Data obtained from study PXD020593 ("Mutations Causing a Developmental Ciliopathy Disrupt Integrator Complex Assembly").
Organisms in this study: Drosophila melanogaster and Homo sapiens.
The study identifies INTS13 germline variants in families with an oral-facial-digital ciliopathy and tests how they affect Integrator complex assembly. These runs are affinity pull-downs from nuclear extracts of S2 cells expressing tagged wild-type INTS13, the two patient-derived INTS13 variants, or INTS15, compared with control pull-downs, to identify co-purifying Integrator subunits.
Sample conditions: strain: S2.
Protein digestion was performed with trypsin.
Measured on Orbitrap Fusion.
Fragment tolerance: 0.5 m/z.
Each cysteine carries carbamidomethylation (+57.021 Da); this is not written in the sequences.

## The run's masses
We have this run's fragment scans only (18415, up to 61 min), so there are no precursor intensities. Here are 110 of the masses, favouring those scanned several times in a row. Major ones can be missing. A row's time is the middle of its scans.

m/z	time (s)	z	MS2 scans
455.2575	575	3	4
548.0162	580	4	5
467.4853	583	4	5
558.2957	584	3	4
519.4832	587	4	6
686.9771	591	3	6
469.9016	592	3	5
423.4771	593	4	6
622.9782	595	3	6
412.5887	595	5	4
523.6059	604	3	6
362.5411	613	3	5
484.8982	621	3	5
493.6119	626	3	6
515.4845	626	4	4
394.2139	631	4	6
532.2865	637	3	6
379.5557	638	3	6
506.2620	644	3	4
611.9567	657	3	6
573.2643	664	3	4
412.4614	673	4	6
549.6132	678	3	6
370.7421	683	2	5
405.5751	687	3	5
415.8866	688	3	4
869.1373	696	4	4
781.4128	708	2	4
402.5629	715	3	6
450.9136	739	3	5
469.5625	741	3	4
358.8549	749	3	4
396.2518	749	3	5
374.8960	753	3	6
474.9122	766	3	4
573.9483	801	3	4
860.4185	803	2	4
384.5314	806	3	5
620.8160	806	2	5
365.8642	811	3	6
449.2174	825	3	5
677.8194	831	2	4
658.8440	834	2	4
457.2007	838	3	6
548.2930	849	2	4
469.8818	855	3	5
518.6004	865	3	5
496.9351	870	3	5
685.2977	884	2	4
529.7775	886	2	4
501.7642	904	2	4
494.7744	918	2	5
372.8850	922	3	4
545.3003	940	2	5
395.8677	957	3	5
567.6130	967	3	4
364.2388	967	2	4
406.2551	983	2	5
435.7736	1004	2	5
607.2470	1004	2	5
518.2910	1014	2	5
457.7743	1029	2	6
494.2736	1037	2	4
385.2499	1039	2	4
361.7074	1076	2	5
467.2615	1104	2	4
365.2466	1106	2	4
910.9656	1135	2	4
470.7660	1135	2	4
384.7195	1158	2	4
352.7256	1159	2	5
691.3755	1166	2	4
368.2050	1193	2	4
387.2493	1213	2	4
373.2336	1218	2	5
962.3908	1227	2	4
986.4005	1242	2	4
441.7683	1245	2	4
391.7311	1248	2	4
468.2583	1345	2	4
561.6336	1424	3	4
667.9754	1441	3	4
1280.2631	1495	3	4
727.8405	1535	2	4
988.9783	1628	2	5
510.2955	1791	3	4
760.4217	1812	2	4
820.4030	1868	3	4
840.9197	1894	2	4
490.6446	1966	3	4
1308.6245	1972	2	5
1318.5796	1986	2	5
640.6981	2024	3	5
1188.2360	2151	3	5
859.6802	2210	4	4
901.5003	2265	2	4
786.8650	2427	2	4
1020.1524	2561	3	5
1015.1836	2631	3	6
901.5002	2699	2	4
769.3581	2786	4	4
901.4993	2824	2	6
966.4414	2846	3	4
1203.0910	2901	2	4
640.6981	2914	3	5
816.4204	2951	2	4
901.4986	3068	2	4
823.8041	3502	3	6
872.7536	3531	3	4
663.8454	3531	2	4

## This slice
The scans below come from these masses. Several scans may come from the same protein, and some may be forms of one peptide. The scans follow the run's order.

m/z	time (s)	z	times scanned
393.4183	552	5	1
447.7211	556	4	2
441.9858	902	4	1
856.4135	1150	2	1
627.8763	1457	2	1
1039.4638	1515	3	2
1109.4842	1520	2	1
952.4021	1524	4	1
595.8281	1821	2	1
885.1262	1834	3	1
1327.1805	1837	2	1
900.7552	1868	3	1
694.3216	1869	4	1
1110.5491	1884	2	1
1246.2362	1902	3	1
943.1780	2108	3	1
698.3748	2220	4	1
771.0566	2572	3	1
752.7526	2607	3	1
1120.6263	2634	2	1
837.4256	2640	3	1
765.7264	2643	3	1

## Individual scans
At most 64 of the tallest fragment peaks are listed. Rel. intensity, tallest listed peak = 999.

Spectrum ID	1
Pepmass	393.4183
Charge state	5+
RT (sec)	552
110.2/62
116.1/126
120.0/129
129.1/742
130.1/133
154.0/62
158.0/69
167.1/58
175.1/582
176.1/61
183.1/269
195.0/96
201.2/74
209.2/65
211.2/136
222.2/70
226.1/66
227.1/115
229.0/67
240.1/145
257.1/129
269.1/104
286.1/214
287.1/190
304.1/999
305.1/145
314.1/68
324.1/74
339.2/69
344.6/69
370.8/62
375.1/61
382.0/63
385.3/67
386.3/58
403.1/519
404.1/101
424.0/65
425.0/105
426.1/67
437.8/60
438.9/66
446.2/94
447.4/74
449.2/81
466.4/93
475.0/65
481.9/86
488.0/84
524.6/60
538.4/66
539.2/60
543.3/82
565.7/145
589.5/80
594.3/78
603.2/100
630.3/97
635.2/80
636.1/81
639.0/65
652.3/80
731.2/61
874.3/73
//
Identified fragments: 110.2 -> imm. H | 129.1 -> b2 2+ | 158.0 -> y1-NH3 | 175.1 -> y1 | 240.1 -> b2-NH3 | 257.1 -> b2 | 286.1 -> y2-H2O | 304.1 -> y2 | 403.1 -> y3 | 404.1 -> y3 13C | 446.2 -> b8 2+ | 449.2 -> b4-H2O | 488.0 -> b13 3+ | 594.3 -> y10 2+ | 630.3 -> y11 2+
Top hit: KKPITHADKPSEEVVER (prob. 0.99)
From: Nuclear cap-binding protein subunit 1 (Cbp80, Q7K4N3)

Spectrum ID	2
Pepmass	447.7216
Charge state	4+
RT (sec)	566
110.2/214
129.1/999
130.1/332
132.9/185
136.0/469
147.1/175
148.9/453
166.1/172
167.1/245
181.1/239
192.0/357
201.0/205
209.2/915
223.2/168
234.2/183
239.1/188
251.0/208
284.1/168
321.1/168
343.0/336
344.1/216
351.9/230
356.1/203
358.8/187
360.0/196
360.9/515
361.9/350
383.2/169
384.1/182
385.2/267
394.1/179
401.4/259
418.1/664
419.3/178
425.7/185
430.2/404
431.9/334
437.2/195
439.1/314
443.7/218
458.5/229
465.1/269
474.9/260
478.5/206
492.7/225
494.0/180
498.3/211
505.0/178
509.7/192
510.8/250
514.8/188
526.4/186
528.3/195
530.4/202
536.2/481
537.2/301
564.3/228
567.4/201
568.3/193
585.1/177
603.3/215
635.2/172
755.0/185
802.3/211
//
Identified fragments: 110.2 -> imm. H | 129.1 -> y1-H2O | 147.1 -> y1 | 181.1 -> a2 | 209.2 -> b2 | 234.2 -> y2 | 321.1 -> y3 | 418.1 -> y4 | 419.3 -> y4 13C | 437.2 -> b9 2+ or a5 | 458.5 -> y8 2+ | 465.1 -> b5 | 494.0 -> b10 2+ | 536.2 -> b6 | 635.2 -> b7 | 755.0 -> y14 2+ | 802.3 -> y7
Top hit: AHAGQAVTHISCHPSSK (prob. 0.99)
From: Uncharacterized protein (CG12608, C5I7E2)

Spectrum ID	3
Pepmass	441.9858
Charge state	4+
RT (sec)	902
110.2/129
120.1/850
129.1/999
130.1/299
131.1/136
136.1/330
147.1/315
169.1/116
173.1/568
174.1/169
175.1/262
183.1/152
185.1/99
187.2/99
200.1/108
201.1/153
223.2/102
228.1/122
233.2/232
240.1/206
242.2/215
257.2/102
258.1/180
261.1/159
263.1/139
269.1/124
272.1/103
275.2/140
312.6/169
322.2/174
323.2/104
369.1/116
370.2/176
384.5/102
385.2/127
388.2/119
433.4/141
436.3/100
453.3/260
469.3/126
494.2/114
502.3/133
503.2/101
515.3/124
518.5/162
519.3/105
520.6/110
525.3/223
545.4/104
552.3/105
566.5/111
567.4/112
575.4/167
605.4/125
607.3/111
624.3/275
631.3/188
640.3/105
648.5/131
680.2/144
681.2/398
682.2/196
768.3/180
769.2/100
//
Identified fragments: 120.1 -> imm. F | 129.1 -> y1-H2O | 147.1 -> y1 | 242.2 -> b2 | 257.2 -> y2-H2O | 258.1 -> y2-NH3 | 275.2 -> y2 | 370.2 -> b3 | 453.3 -> y7 2+ | 469.3 -> b4 | 502.3 -> y4 | 575.4 -> y9 2+ | 631.3 -> y5 | 768.3 -> y6 | 769.2 -> y6 13C
Top hit: LQQVFLMHHEQVQK (prob. 0.99)
From: Nuclear cap-binding protein subunit 1 (Cbp80, Q7K4N3)

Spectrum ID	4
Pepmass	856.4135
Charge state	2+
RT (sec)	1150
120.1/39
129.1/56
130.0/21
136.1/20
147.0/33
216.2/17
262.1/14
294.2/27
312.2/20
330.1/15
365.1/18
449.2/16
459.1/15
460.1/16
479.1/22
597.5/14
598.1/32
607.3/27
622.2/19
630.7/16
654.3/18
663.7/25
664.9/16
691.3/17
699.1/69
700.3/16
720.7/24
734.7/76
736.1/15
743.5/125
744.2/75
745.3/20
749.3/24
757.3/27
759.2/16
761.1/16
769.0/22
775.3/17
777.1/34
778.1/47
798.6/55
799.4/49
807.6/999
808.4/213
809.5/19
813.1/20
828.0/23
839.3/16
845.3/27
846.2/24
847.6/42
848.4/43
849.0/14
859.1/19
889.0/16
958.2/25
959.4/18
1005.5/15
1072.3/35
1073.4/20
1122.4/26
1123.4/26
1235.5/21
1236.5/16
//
Identified fragments: 120.1 -> imm. F | 129.1 -> y1-H2O | 136.1 -> imm. Y | 147.0 -> y1 | 294.2 -> y2 | 312.2 -> b5-H2O | 365.1 -> y3 | 479.1 -> y4 | 607.3 -> y5 | 845.3 -> y7 | 1072.3 -> y9 | 1073.4 -> y9 13C | 1235.5 -> y10 | 1236.5 -> y10 13C
Top hit: SAGGGFYNLTHQNAFK (prob. 0.99)
From: E3 SUMO-protein ligase RanBP2 (Nup358, A0A0B4K7J2)

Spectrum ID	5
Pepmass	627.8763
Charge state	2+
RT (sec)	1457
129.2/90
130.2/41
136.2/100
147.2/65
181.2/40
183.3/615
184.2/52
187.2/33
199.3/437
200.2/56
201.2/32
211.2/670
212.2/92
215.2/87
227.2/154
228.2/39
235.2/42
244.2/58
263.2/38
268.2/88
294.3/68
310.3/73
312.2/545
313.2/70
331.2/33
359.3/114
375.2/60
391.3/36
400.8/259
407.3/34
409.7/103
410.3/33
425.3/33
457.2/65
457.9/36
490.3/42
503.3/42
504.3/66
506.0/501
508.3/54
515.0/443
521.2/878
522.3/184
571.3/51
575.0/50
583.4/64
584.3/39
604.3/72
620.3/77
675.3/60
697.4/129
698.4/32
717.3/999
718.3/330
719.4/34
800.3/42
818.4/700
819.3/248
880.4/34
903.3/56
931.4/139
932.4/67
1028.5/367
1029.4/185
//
Identified fragments: 136.2 -> imm. Y | 147.2 -> y1 | 199.3 -> a2 | 227.2 -> b2 | 359.3 -> y6 2+ | 400.8 -> y7-H2O 2+ | 409.7 -> y7 2+ | 503.3 -> y4-H2O | 504.3 -> y4-NH3 | 515.0 -> y9 2+ | 521.2 -> y4 | 522.3 -> y4 13C | 571.3 -> y10 2+ | 620.3 -> y5 | 717.3 -> y6 | 718.3 -> y6 13C | 800.3 -> y7-H2O | 818.4 -> y7 | 819.3 -> y7 13C | 931.4 -> y8 | 932.4 -> y8 13C | 1028.5 -> y9 | 1029.4 -> y9 13C
Top hit: LIPLTPVPNYK (prob. 0.99)
From: Nuclear cap-binding protein subunit 1 (Cbp80, Q7K4N3)

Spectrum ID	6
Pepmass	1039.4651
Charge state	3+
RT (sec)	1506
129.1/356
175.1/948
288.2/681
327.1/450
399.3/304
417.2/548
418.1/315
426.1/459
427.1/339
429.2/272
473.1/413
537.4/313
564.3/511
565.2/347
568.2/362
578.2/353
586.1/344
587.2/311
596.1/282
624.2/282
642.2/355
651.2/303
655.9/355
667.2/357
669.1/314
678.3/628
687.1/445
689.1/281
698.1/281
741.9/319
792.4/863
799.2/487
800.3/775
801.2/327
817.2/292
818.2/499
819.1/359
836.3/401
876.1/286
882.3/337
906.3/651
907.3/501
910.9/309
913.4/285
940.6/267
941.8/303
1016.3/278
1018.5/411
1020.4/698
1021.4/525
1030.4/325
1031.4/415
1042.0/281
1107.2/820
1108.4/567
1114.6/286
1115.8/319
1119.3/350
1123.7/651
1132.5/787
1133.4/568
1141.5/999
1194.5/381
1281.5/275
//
Identified fragments: -
Top hit: unknown

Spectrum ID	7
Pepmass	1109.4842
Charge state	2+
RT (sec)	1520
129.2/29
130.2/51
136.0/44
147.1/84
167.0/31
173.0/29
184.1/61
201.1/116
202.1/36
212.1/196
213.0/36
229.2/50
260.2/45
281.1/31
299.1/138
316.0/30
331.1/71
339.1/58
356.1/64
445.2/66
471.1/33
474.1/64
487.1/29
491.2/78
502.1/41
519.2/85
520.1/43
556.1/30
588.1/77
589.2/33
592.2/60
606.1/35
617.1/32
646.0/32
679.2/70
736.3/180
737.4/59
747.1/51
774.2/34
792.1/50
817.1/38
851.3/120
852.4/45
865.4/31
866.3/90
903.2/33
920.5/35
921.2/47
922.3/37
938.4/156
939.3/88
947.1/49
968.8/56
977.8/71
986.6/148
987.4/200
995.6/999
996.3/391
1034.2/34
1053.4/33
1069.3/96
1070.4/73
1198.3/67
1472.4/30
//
Identified fragments: 136.0 -> imm. Y | 147.1 -> y1 | 201.1 -> a2 | 229.2 -> b2 | 260.2 -> y2 | 331.1 -> y3 | 445.2 -> y4 | 556.1 -> a6 | 592.2 -> y5 | 679.2 -> y6 | 736.3 -> y7 | 737.4 -> y7 13C | 747.1 -> b7 | 817.1 -> b8-NH3 | 851.3 -> y8 | 852.4 -> y8 13C | 938.4 -> y9 | 939.3 -> y9 13C | 986.6 -> y19-H2O 2+ | 995.6 -> y19 2+ | 1069.3 -> y10 | 1070.4 -> y10 13C | 1198.3 -> y11
Top hit: DIPNSGYSGEEMSDGSFNALK (prob. 0.99)
From: Nuclear cap-binding protein subunit 1 (Cbp80, Q7K4N3)

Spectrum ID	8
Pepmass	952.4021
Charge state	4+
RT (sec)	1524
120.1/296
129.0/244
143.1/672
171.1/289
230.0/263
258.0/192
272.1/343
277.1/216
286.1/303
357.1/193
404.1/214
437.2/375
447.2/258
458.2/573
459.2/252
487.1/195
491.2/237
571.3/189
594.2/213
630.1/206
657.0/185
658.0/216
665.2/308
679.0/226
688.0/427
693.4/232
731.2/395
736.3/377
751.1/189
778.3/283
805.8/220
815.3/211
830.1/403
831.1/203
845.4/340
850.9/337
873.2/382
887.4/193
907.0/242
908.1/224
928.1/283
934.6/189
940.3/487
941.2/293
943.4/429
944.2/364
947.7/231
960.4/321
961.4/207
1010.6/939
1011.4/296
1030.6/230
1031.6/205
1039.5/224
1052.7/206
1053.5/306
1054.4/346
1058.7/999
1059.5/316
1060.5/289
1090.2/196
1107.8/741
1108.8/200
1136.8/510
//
Identified fragments: 120.1 -> imm. F | 143.1 -> a2 | 171.1 -> b2 | 258.0 -> a3 | 286.1 -> b3 | 437.2 -> y8 2+ | 447.2 -> y4 | 487.1 -> b5 | 594.2 -> y5 | 665.2 -> y6 | 693.4 -> y12 2+ | 736.3 -> y7 | 778.3 -> b8 | 815.3 -> y14 2+ or b16 2+ | 873.2 -> y8 | 943.4 -> y9-NH3 | 960.4 -> y9 | 961.4 -> y9 13C | 1010.6 -> y27 3+ | 1039.5 -> y28 3+ | 1054.4 -> y18 2+ or b20 2+ | 1058.7 -> y29 3+ | 1090.2 -> y19 2+ | 1136.8 -> y31 3+
Top hit: GIDNSFGSPDVHNNSSAYEDAEDDFYSHAAFSANR (prob. 0.99)
From: E3 SUMO-protein ligase RanBP2 (Nup358, A0A0B4K7J2)

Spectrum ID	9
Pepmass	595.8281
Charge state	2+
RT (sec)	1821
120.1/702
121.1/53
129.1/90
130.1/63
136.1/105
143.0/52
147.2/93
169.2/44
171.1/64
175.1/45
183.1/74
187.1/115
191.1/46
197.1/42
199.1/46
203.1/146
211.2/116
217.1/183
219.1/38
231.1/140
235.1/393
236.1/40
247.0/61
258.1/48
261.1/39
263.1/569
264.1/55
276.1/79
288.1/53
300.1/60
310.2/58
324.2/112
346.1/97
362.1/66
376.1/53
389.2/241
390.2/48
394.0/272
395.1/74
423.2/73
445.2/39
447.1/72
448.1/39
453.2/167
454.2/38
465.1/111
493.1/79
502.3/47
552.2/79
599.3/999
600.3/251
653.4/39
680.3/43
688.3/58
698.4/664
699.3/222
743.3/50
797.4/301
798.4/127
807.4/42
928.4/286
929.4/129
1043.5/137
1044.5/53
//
Identified fragments: 129.1 -> y1-H2O | 147.2 -> y1 | 235.1 -> a2 | 258.1 -> y2-H2O | 263.1 -> b2 | 276.1 -> y2 | 300.1 -> y5 2+ | 376.1 -> b3-H2O | 389.2 -> y3 | 390.2 -> y3 13C | 394.0 -> b3 | 395.1 -> b3 13C | 465.1 -> a4 | 493.1 -> b4 | 502.3 -> y4 | 599.3 -> y5 | 600.3 -> y5 13C | 680.3 -> y6-H2O | 698.4 -> y6 | 699.3 -> y6 13C | 797.4 -> y7 | 798.4 -> y7 13C | 928.4 -> y8 | 929.4 -> y8 13C | 1043.5 -> y9 | 1044.5 -> b9
Top hit: FDMVVPILEK (prob. 0.99)
From: Integrin linked kinase, isoform A (Ilk, Q9V400)

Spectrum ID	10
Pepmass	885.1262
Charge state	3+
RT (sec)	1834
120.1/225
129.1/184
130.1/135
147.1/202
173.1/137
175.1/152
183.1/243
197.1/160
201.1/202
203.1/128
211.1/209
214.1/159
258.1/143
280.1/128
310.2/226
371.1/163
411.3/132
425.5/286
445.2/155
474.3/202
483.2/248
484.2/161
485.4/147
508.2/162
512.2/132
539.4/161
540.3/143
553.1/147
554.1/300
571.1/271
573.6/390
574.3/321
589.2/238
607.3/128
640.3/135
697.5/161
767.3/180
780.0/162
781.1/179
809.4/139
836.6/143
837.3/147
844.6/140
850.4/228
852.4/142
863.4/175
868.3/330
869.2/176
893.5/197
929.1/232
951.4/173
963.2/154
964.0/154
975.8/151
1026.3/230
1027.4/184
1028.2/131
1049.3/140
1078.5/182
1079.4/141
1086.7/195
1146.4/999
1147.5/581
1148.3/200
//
Identified fragments: 129.1 -> y1-H2O | 147.1 -> y1 | 214.1 -> a2 | 371.1 -> b3 | 445.2 -> y4 | 553.1 -> b5-H2O | 554.1 -> b5-NH3 | 571.1 -> b5 | 573.6 -> y10 2+ | 574.3 -> y5 | 767.3 -> b7 | 850.4 -> b8-H2O | 868.3 -> b8 | 869.2 -> b8 13C | 893.5 -> y16 2+ | 1049.3 -> y9 | 1078.5 -> b10 | 1079.4 -> b10 13C | 1146.4 -> y10 | 1147.5 -> y10 13C
Top hit: QLEVTPVTPIVMAQPSQEMEQAVK (prob. 0.90)
From: E3 SUMO-protein ligase RanBP2 (Nup358, A0A0B4K7J2)

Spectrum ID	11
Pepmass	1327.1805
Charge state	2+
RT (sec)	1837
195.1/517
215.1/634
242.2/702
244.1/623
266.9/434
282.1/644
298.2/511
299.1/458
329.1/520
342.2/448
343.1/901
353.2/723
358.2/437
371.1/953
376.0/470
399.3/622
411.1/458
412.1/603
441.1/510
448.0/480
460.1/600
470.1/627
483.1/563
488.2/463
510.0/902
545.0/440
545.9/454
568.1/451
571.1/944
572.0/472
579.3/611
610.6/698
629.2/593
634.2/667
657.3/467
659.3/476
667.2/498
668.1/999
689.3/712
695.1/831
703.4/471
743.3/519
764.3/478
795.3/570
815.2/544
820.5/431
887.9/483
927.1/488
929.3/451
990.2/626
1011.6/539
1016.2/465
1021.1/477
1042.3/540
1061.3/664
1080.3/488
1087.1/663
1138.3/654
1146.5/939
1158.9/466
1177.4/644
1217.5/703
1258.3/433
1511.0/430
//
The same neutral mass as scan 10, at another charge and at about the same time. The peaks in common include that scan's b3, b5 and y10.
Identified fragments: 242.2 -> b2 | 343.1 -> a3 | 371.1 -> b3 | 470.1 -> b4 | 571.1 -> b5 | 572.0 -> b5 13C | 668.1 -> b6 | 1146.5 -> y10 | 1177.4 -> b11
Top hit: QLEVTPVTPIVMAQPSQEMEQAVK (prob. 0.85); else LQEVTPVTPIVMAQPSQEMEQAVK (prob. 0.05)
Two adjacent residues could be the other way round.
From: E3 SUMO-protein ligase RanBP2 (Nup358, A0A0B4K7J2)

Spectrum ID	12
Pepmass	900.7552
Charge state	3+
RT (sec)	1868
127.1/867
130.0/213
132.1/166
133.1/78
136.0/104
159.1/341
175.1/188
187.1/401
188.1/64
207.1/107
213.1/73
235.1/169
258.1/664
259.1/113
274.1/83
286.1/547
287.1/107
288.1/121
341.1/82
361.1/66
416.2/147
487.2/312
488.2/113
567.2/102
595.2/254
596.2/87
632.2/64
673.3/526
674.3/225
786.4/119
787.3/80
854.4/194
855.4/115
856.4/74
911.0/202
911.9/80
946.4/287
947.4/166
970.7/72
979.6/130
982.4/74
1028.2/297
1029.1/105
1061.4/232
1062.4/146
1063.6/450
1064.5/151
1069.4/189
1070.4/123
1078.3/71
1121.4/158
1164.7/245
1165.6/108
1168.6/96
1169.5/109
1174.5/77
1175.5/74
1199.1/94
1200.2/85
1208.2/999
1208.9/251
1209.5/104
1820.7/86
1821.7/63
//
Identified fragments: 136.0 -> imm. Y | 159.1 -> imm. W | 175.1 -> y1 | 187.1 -> b3 2+ | 258.1 -> a2 | 286.1 -> b2 | 288.1 -> y2 | 416.2 -> y3 | 487.2 -> y4 | 488.2 -> y4 13C | 673.3 -> y5 | 674.3 -> y5 13C | 786.4 -> y6 | 911.0 -> y14 2+ | 946.4 -> y7 | 947.4 -> y7 13C | 979.6 -> y15 2+ | 1028.2 -> y16 2+ | 1061.4 -> y8 | 1062.4 -> y8 13C | 1063.6 -> y17 2+ | 1121.4 -> y18 2+ | 1164.7 -> y19 2+ | 1174.5 -> y9 | 1199.1 -> y20-H2O 2+ | 1208.2 -> y20 2+ | 1820.7 -> y14 | 1821.7 -> y14 13C
Top hit: VWSSDAPHPQEEYLDCLWAQIR (prob. 0.99)
From: Nuclear cap-binding protein subunit 1 (Cbp80, Q7K4N3)

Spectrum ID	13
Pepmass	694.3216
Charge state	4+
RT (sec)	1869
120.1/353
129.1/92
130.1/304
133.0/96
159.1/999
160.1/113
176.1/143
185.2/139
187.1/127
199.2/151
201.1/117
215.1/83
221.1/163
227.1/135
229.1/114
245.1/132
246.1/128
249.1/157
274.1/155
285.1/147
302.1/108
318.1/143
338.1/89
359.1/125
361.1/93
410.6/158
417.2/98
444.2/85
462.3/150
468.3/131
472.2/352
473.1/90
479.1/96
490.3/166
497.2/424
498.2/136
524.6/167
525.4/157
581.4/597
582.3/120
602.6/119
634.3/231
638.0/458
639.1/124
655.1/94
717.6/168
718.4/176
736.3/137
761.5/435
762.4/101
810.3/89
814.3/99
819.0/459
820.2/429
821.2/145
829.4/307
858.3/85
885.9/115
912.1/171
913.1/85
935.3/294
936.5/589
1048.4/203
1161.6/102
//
Identified fragments: 120.1 -> imm. F | 159.1 -> imm. W | 221.1 -> a2 | 249.1 -> b2 or y4 2+ | 410.6 -> y7 2+ | 468.3 -> y8 2+ | 497.2 -> y4 | 498.2 -> y4 13C | 581.4 -> y10 2+ | 634.3 -> y5 | 638.0 -> y11 2+ | 761.5 -> y13 2+ | 819.0 -> y14 2+ | 912.1 -> y15 2+ | 935.3 -> y8 | 1048.4 -> y9 | 1161.6 -> y10
Top hit: FTWSWDEWDSCLLLDGEHPRPK (prob. 0.99)
From: Nuclear cap-binding protein subunit 1 (Cbp80, Q7K4N3)

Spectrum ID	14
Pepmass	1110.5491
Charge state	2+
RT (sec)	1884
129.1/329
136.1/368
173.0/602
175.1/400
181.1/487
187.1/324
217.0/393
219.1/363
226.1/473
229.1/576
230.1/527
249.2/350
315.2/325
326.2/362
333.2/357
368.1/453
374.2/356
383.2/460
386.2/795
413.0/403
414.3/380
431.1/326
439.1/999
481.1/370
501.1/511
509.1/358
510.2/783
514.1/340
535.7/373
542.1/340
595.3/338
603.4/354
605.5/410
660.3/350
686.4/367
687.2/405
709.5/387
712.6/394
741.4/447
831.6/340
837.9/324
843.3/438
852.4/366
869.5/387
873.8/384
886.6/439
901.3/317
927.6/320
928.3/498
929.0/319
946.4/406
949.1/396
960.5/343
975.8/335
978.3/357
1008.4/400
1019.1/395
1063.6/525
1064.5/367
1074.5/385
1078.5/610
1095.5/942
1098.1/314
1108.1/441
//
Identified fragments: 129.1 -> y1-H2O | 136.1 -> imm. Y | 173.0 -> b2 | 414.3 -> y4 | 686.4 -> y8 | 1063.6 -> y11 | 1064.5 -> y11 13C
Top hit: DGGIASNWQDIYLTGGASPGIK (prob. 0.70); else something else (prob. 0.30)
From: alanine transaminase (Alat, Q9VYD9), if the peptide is right

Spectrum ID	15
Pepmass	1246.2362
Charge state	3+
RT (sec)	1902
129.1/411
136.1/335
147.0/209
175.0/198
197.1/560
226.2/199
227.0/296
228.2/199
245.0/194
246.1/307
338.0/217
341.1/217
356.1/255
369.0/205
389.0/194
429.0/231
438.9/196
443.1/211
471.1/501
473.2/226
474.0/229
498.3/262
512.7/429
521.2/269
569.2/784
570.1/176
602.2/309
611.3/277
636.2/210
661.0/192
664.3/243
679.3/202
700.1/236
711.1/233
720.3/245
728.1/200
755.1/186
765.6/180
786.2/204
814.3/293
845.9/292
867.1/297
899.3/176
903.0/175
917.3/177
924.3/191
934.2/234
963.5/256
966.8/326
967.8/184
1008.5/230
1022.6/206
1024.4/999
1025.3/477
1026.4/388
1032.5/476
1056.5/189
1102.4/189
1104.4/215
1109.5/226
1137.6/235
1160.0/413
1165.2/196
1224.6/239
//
Identified fragments: 129.1 -> y1-H2O | 136.1 -> imm. Y | 147.0 -> y1 | 227.0 -> b2-H2O | 245.0 -> b2 | 246.1 -> y2 | 356.1 -> b3-H2O | 471.1 -> b4-H2O | 512.7 -> y9 2+ | 569.2 -> y10 2+ | 602.2 -> y5 | 700.1 -> b6-H2O | 711.1 -> y13 2+ | 814.3 -> y7 | 1024.4 -> y9 | 1025.3 -> y9 13C | 1137.6 -> y10 | 1160.0 -> y20 2+ | 1224.6 -> y21 2+
Top hit: EDEDNDSQEVEEEENNTYFSPVIPLPDKIDVK (prob. 0.90)
From: E3 SUMO-protein ligase RanBP2 (Nup358, A0A0B4K7J2)

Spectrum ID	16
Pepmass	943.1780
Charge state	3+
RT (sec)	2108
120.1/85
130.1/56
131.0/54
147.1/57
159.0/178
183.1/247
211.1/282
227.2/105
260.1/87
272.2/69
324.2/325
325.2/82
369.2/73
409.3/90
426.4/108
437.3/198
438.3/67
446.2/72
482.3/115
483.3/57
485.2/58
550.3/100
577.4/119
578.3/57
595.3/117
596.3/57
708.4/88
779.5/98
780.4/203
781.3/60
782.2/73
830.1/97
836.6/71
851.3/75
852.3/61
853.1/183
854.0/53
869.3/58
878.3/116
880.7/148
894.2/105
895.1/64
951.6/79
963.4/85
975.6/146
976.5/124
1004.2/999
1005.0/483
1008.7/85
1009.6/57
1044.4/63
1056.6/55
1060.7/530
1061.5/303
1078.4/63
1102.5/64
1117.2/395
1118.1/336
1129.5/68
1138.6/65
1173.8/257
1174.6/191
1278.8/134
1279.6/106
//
Identified fragments: 130.1 -> y1-NH3 | 147.1 -> y1 | 260.1 -> y2 | 272.2 -> b3 | 369.2 -> b4 | 446.2 -> y3 | 482.3 -> b5 | 577.4 -> b6-H2O | 578.3 -> b6-H2O 13C | 595.3 -> b6 | 596.3 -> b6 13C | 708.4 -> b7 | 780.4 -> y13 2+ | 830.1 -> y14 2+ | 853.1 -> y22 3+ | 878.3 -> b9 | 894.2 -> y15 2+ | 963.4 -> y8 | 975.6 -> y16 2+ | 1004.2 -> y17 2+ | 1060.7 -> y18 2+ | 1078.4 -> y9 | 1117.2 -> y19 2+ | 1173.8 -> y20 2+ | 1278.8 -> y22 2+
Top hit: SALPLLLLGYQVRPIDDSSTNQWIK (prob. 0.90)
From: E3 SUMO-protein ligase RanBP2 (Nup358, A0A0B4K7J2)

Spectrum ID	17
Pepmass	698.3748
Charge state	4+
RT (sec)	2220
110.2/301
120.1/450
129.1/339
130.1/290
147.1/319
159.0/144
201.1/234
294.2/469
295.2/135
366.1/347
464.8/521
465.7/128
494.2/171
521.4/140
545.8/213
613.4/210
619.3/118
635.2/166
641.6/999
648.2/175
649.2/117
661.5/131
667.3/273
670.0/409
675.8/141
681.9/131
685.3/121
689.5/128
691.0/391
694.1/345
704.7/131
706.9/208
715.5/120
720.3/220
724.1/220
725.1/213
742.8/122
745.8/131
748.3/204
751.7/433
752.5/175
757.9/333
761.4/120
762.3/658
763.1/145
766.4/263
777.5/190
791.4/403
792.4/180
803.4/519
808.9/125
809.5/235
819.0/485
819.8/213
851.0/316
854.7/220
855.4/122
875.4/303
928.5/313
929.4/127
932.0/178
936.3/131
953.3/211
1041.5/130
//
Identified fragments: 120.1 -> imm. F | 129.1 -> y1-H2O | 147.1 -> y1 | 201.1 -> a2 | 294.2 -> y2 | 366.1 -> b3 | 464.8 -> y8 2+ | 494.2 -> b4 | 521.4 -> y9 2+ | 545.8 -> b9 2+ | 619.3 -> b10 2+ | 670.0 -> b11 2+ | 691.0 -> b18 3+ | 694.1 -> precursor-H2O 4+ | 720.3 -> y6 | 757.9 -> b20 3+ | 762.3 -> b13 2+ | 777.5 -> y14 2+ | 791.4 -> y7 | 792.4 -> y7 13C | 819.0 -> b14 2+ | 851.0 -> y15 2+ | 875.4 -> b15 2+ | 928.5 -> y8 | 929.4 -> y8 13C | 932.0 -> b16 2+ | 936.3 -> b8-NH3 | 953.3 -> b8 | 1041.5 -> y9
Top hit: DLHQACIDHFTGQLLLHAVTLIFK (prob. 0.99)
From: E3 SUMO-protein ligase RanBP2 (Nup358, A0A0B4K7J2)

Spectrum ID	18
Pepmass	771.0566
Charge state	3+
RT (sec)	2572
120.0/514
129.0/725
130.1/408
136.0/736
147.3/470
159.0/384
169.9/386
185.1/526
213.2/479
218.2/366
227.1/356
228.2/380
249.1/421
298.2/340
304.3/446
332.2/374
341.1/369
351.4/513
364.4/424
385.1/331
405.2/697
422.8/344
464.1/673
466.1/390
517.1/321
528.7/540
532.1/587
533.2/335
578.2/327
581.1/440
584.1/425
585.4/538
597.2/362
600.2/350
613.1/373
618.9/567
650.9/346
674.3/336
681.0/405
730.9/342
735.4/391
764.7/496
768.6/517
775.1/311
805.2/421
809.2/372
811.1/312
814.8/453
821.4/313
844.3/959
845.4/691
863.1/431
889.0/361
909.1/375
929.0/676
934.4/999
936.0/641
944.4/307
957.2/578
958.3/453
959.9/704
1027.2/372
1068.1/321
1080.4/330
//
Identified fragments: 120.0 -> imm. F | 136.0 -> imm. Y | 298.2 -> a3 | 464.1 -> y4 | 600.2 -> y10 2+ | 805.2 -> y7 | 844.3 -> b7 | 929.0 -> y16 2+ | 934.4 -> y8
Top hit: MPPEM(ox)EIIVGTYEEVLLGFK (prob. 0.80); else M(ox)PPEMEIIVGTYEEVLLGFK (prob. 0.15)
Positional isomers that this scan does not fully resolve.
From: Uncharacterized protein (CG12608, C5I7E2)

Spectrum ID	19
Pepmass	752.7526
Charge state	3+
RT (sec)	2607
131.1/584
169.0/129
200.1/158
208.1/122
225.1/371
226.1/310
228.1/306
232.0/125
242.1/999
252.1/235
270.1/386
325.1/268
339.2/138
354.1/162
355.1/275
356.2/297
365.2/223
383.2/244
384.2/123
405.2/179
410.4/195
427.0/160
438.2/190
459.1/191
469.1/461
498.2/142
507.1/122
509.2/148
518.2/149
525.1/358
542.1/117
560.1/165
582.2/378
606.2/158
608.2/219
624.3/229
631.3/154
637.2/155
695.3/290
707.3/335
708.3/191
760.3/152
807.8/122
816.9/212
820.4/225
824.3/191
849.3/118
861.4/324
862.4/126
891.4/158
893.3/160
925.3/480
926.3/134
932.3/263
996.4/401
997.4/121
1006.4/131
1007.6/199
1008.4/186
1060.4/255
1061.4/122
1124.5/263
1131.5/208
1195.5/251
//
Identified fragments: 242.1 -> b2 | 339.2 -> b3 | 469.1 -> y3 | 582.2 -> y4 | 606.2 -> b6-H2O | 624.3 -> b6 | 631.3 -> b12 2+ | 695.3 -> y5 | 816.9 -> y14 2+ | 824.3 -> y6 | 849.3 -> b8 | 925.3 -> y7 | 926.3 -> y7 13C | 996.4 -> y8 | 997.4 -> y8 13C | 1124.5 -> y9 | 1195.5 -> y10
Top hit: LQPATLPQVLAQATEILFM(ox)R (prob. 0.99)
From: Nuclear cap-binding protein subunit 1 (Cbp80, Q7K4N3)

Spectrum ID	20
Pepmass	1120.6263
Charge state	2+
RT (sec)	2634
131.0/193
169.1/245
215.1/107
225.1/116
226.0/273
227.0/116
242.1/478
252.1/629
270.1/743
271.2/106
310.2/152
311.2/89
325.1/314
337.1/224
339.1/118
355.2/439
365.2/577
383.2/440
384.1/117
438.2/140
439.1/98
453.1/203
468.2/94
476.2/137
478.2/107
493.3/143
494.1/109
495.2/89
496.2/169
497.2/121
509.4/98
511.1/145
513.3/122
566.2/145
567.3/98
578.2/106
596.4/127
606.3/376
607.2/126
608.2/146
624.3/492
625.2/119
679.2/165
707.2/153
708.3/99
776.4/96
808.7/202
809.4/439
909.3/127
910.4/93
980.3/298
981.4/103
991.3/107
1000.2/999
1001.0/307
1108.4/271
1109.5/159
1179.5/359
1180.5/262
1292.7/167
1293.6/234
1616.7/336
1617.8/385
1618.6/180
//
Compared with scan 19, the neutral mass is about 16.00 Da lighter. Recurring here: that scan's b2, b3 and b6. Moved by the same mass: that scan's y3 to 453.1, y4 to 566.2, y5 to 679.2, y7 to 909.3, y8 to 980.3.
Identified fragments: 225.1 -> b2-NH3 | 242.1 -> b2 | 339.1 -> b3 | 453.1 -> y3 | 493.3 -> b5-H2O | 511.1 -> b5 | 566.2 -> y4 | 606.3 -> b6-H2O | 624.3 -> b6 | 625.2 -> b6 13C | 679.2 -> y5 | 809.4 -> y14 2+ | 909.3 -> y7 | 910.4 -> y7 13C | 980.3 -> y8 | 981.4 -> y8 13C | 1000.2 -> y18 2+ | 1108.4 -> y9 | 1109.5 -> y9 13C | 1179.5 -> y10 | 1180.5 -> y10 13C | 1292.7 -> y11 | 1616.7 -> y14 | 1617.8 -> y14 13C
Top hit: LQPATLPQVLAQATEILFMR (prob. 0.99)
From: Nuclear cap-binding protein subunit 1 (Cbp80, Q7K4N3)

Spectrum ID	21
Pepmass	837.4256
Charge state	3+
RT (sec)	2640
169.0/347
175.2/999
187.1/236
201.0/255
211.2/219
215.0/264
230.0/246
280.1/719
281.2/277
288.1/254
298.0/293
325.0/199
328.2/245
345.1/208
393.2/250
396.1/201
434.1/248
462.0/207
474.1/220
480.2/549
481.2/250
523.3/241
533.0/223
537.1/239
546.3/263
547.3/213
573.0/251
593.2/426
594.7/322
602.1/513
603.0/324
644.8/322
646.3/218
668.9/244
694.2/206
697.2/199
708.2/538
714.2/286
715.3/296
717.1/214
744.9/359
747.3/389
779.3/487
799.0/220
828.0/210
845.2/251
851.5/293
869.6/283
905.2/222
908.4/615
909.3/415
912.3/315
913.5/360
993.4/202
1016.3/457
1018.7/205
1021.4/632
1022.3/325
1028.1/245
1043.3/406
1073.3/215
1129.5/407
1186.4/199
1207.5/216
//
Identified fragments: 175.2 -> y1 | 345.1 -> b4-H2O | 462.0 -> b5 | 480.2 -> y4 | 593.2 -> y5 | 708.2 -> y6 | 779.3 -> y7 | 905.2 -> b9 | 908.4 -> y8 | 909.3 -> y8 13C | 1016.3 -> b20 2+ or b10-H2O | 1021.4 -> y9 | 1022.3 -> y9 13C | 1207.5 -> y11
Top hit: STSSVESNLEGLVSVLEADLGTFR (prob. 0.90)
From: Nuclear cap-binding protein subunit 1 (Cbp80, Q7K4N3)

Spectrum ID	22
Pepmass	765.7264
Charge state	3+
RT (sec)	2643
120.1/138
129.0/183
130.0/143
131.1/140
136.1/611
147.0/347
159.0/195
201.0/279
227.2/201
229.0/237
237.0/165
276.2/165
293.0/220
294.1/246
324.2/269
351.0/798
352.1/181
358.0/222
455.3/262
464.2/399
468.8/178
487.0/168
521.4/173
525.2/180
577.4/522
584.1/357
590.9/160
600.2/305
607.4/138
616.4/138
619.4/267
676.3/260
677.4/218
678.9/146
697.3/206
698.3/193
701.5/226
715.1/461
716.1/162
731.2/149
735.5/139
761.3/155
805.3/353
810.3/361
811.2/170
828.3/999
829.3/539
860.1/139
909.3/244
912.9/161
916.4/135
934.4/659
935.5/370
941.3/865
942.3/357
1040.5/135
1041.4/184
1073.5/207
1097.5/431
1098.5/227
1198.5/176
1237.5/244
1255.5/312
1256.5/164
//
Identified fragments: 120.1 -> imm. F | 129.0 -> y1-H2O | 136.1 -> imm. Y | 147.0 -> y1 | 201.0 -> a2 | 229.0 -> b2 | 276.2 -> y2-H2O | 294.1 -> y2 | 351.0 -> y3 | 352.1 -> y3 13C | 455.3 -> b4 | 464.2 -> y4 | 577.4 -> y5 | 590.9 -> b11-H2O 2+ or y10-H2O 2+ | 600.2 -> y10 2+ or b11 2+ | 619.4 -> y11-H2O 2+ | 676.3 -> y6 | 715.1 -> b6 | 716.1 -> b6 13C | 805.3 -> y7 | 810.3 -> b14 2+ | 828.3 -> b7 | 829.3 -> b7 13C | 860.1 -> b15 2+ | 916.4 -> b16 2+ or y8-H2O | 934.4 -> y8 | 935.5 -> y8 13C | 941.3 -> b8 | 942.3 -> b8 13C | 1040.5 -> b9 | 1097.5 -> y9 | 1098.5 -> y9 13C | 1198.5 -> y10 or b11 | 1255.5 -> y11 | 1256.5 -> y11 13C
Top hit: MPPEMEIIVGTYEEVLLGFK (prob. 0.99)
From: Uncharacterized protein (CG12608, C5I7E2)

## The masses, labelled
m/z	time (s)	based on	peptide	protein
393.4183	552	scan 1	KKPITHADKPSEEVVER	Cbp80
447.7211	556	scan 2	AHAGQAVTHISCHPSSK	Uncharacterized protein (C5I7E2)
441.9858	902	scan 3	LQQVFLMHHEQVQK	Cbp80
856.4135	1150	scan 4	SAGGGFYNLTHQNAFK	Nup358
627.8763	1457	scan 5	LIPLTPVPNYK	Cbp80
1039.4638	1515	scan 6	unassigned	-
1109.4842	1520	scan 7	DIPNSGYSGEEMSDGSFNALK	Cbp80
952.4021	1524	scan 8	GIDNSFGSPDVHNNSSAYEDAEDDFYSHAAFSANR	Nup358
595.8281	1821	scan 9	FDMVVPILEK	Ilk
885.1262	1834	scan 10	QLEVTPVTPIVMAQPSQEMEQAVK	Nup358
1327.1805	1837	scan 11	QLEVTPVTPIVMAQPSQEMEQAVK	Nup358
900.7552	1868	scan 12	VWSSDAPHPQEEYLDCLWAQIR	Cbp80
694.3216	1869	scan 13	FTWSWDEWDSCLLLDGEHPRPK	Cbp80
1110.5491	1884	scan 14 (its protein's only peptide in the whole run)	DGGIASNWQDIYLTGGASPGIK (uncertain)	Alat, if the peptide is right (rests on one peptide)
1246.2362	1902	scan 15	EDEDNDSQEVEEEENNTYFSPVIPLPDKIDVK	Nup358
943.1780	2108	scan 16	SALPLLLLGYQVRPIDDSSTNQWIK	Nup358
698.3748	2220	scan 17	DLHQACIDHFTGQLLLHAVTLIFK	Nup358
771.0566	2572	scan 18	MPPEM(ox)EIIVGTYEEVLLGFK (site uncertain)	Uncharacterized protein (C5I7E2)
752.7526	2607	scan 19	LQPATLPQVLAQATEILFM(ox)R	Cbp80
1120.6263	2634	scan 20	LQPATLPQVLAQATEILFMR	Cbp80
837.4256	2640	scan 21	STSSVESNLEGLVSVLEADLGTFR	Cbp80
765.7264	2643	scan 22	MPPEMEIIVGTYEEVLLGFK	Uncharacterized protein (C5I7E2)

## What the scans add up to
- Scans 1, 3, 5, 7, 12, 13, 19, 20 and 21: 8 peptides of Nuclear cap-binding protein subunit 1 (Cbp80, Q7K4N3). These scans cover residues 45-68, 219-240, 385-404, 429-450, 479-489, 526-546, 688-704 and 757-770 of its 800 residues.
- Scans 2, 18 and 22: 2 peptides of Uncharacterized protein (CG12608, C5I7E2). These scans cover residues 1-20 and 128-144 of its 443 residues.
- Scans 4, 8, 10, 11, 15, 16 and 17: 6 peptides of E3 SUMO-protein ligase RanBP2 (Nup358, A0A0B4K7J2). These scans cover residues 294-317, 333-357, 803-837, 841-864, 2002-2033 and 2515-2530 of its 2718 residues.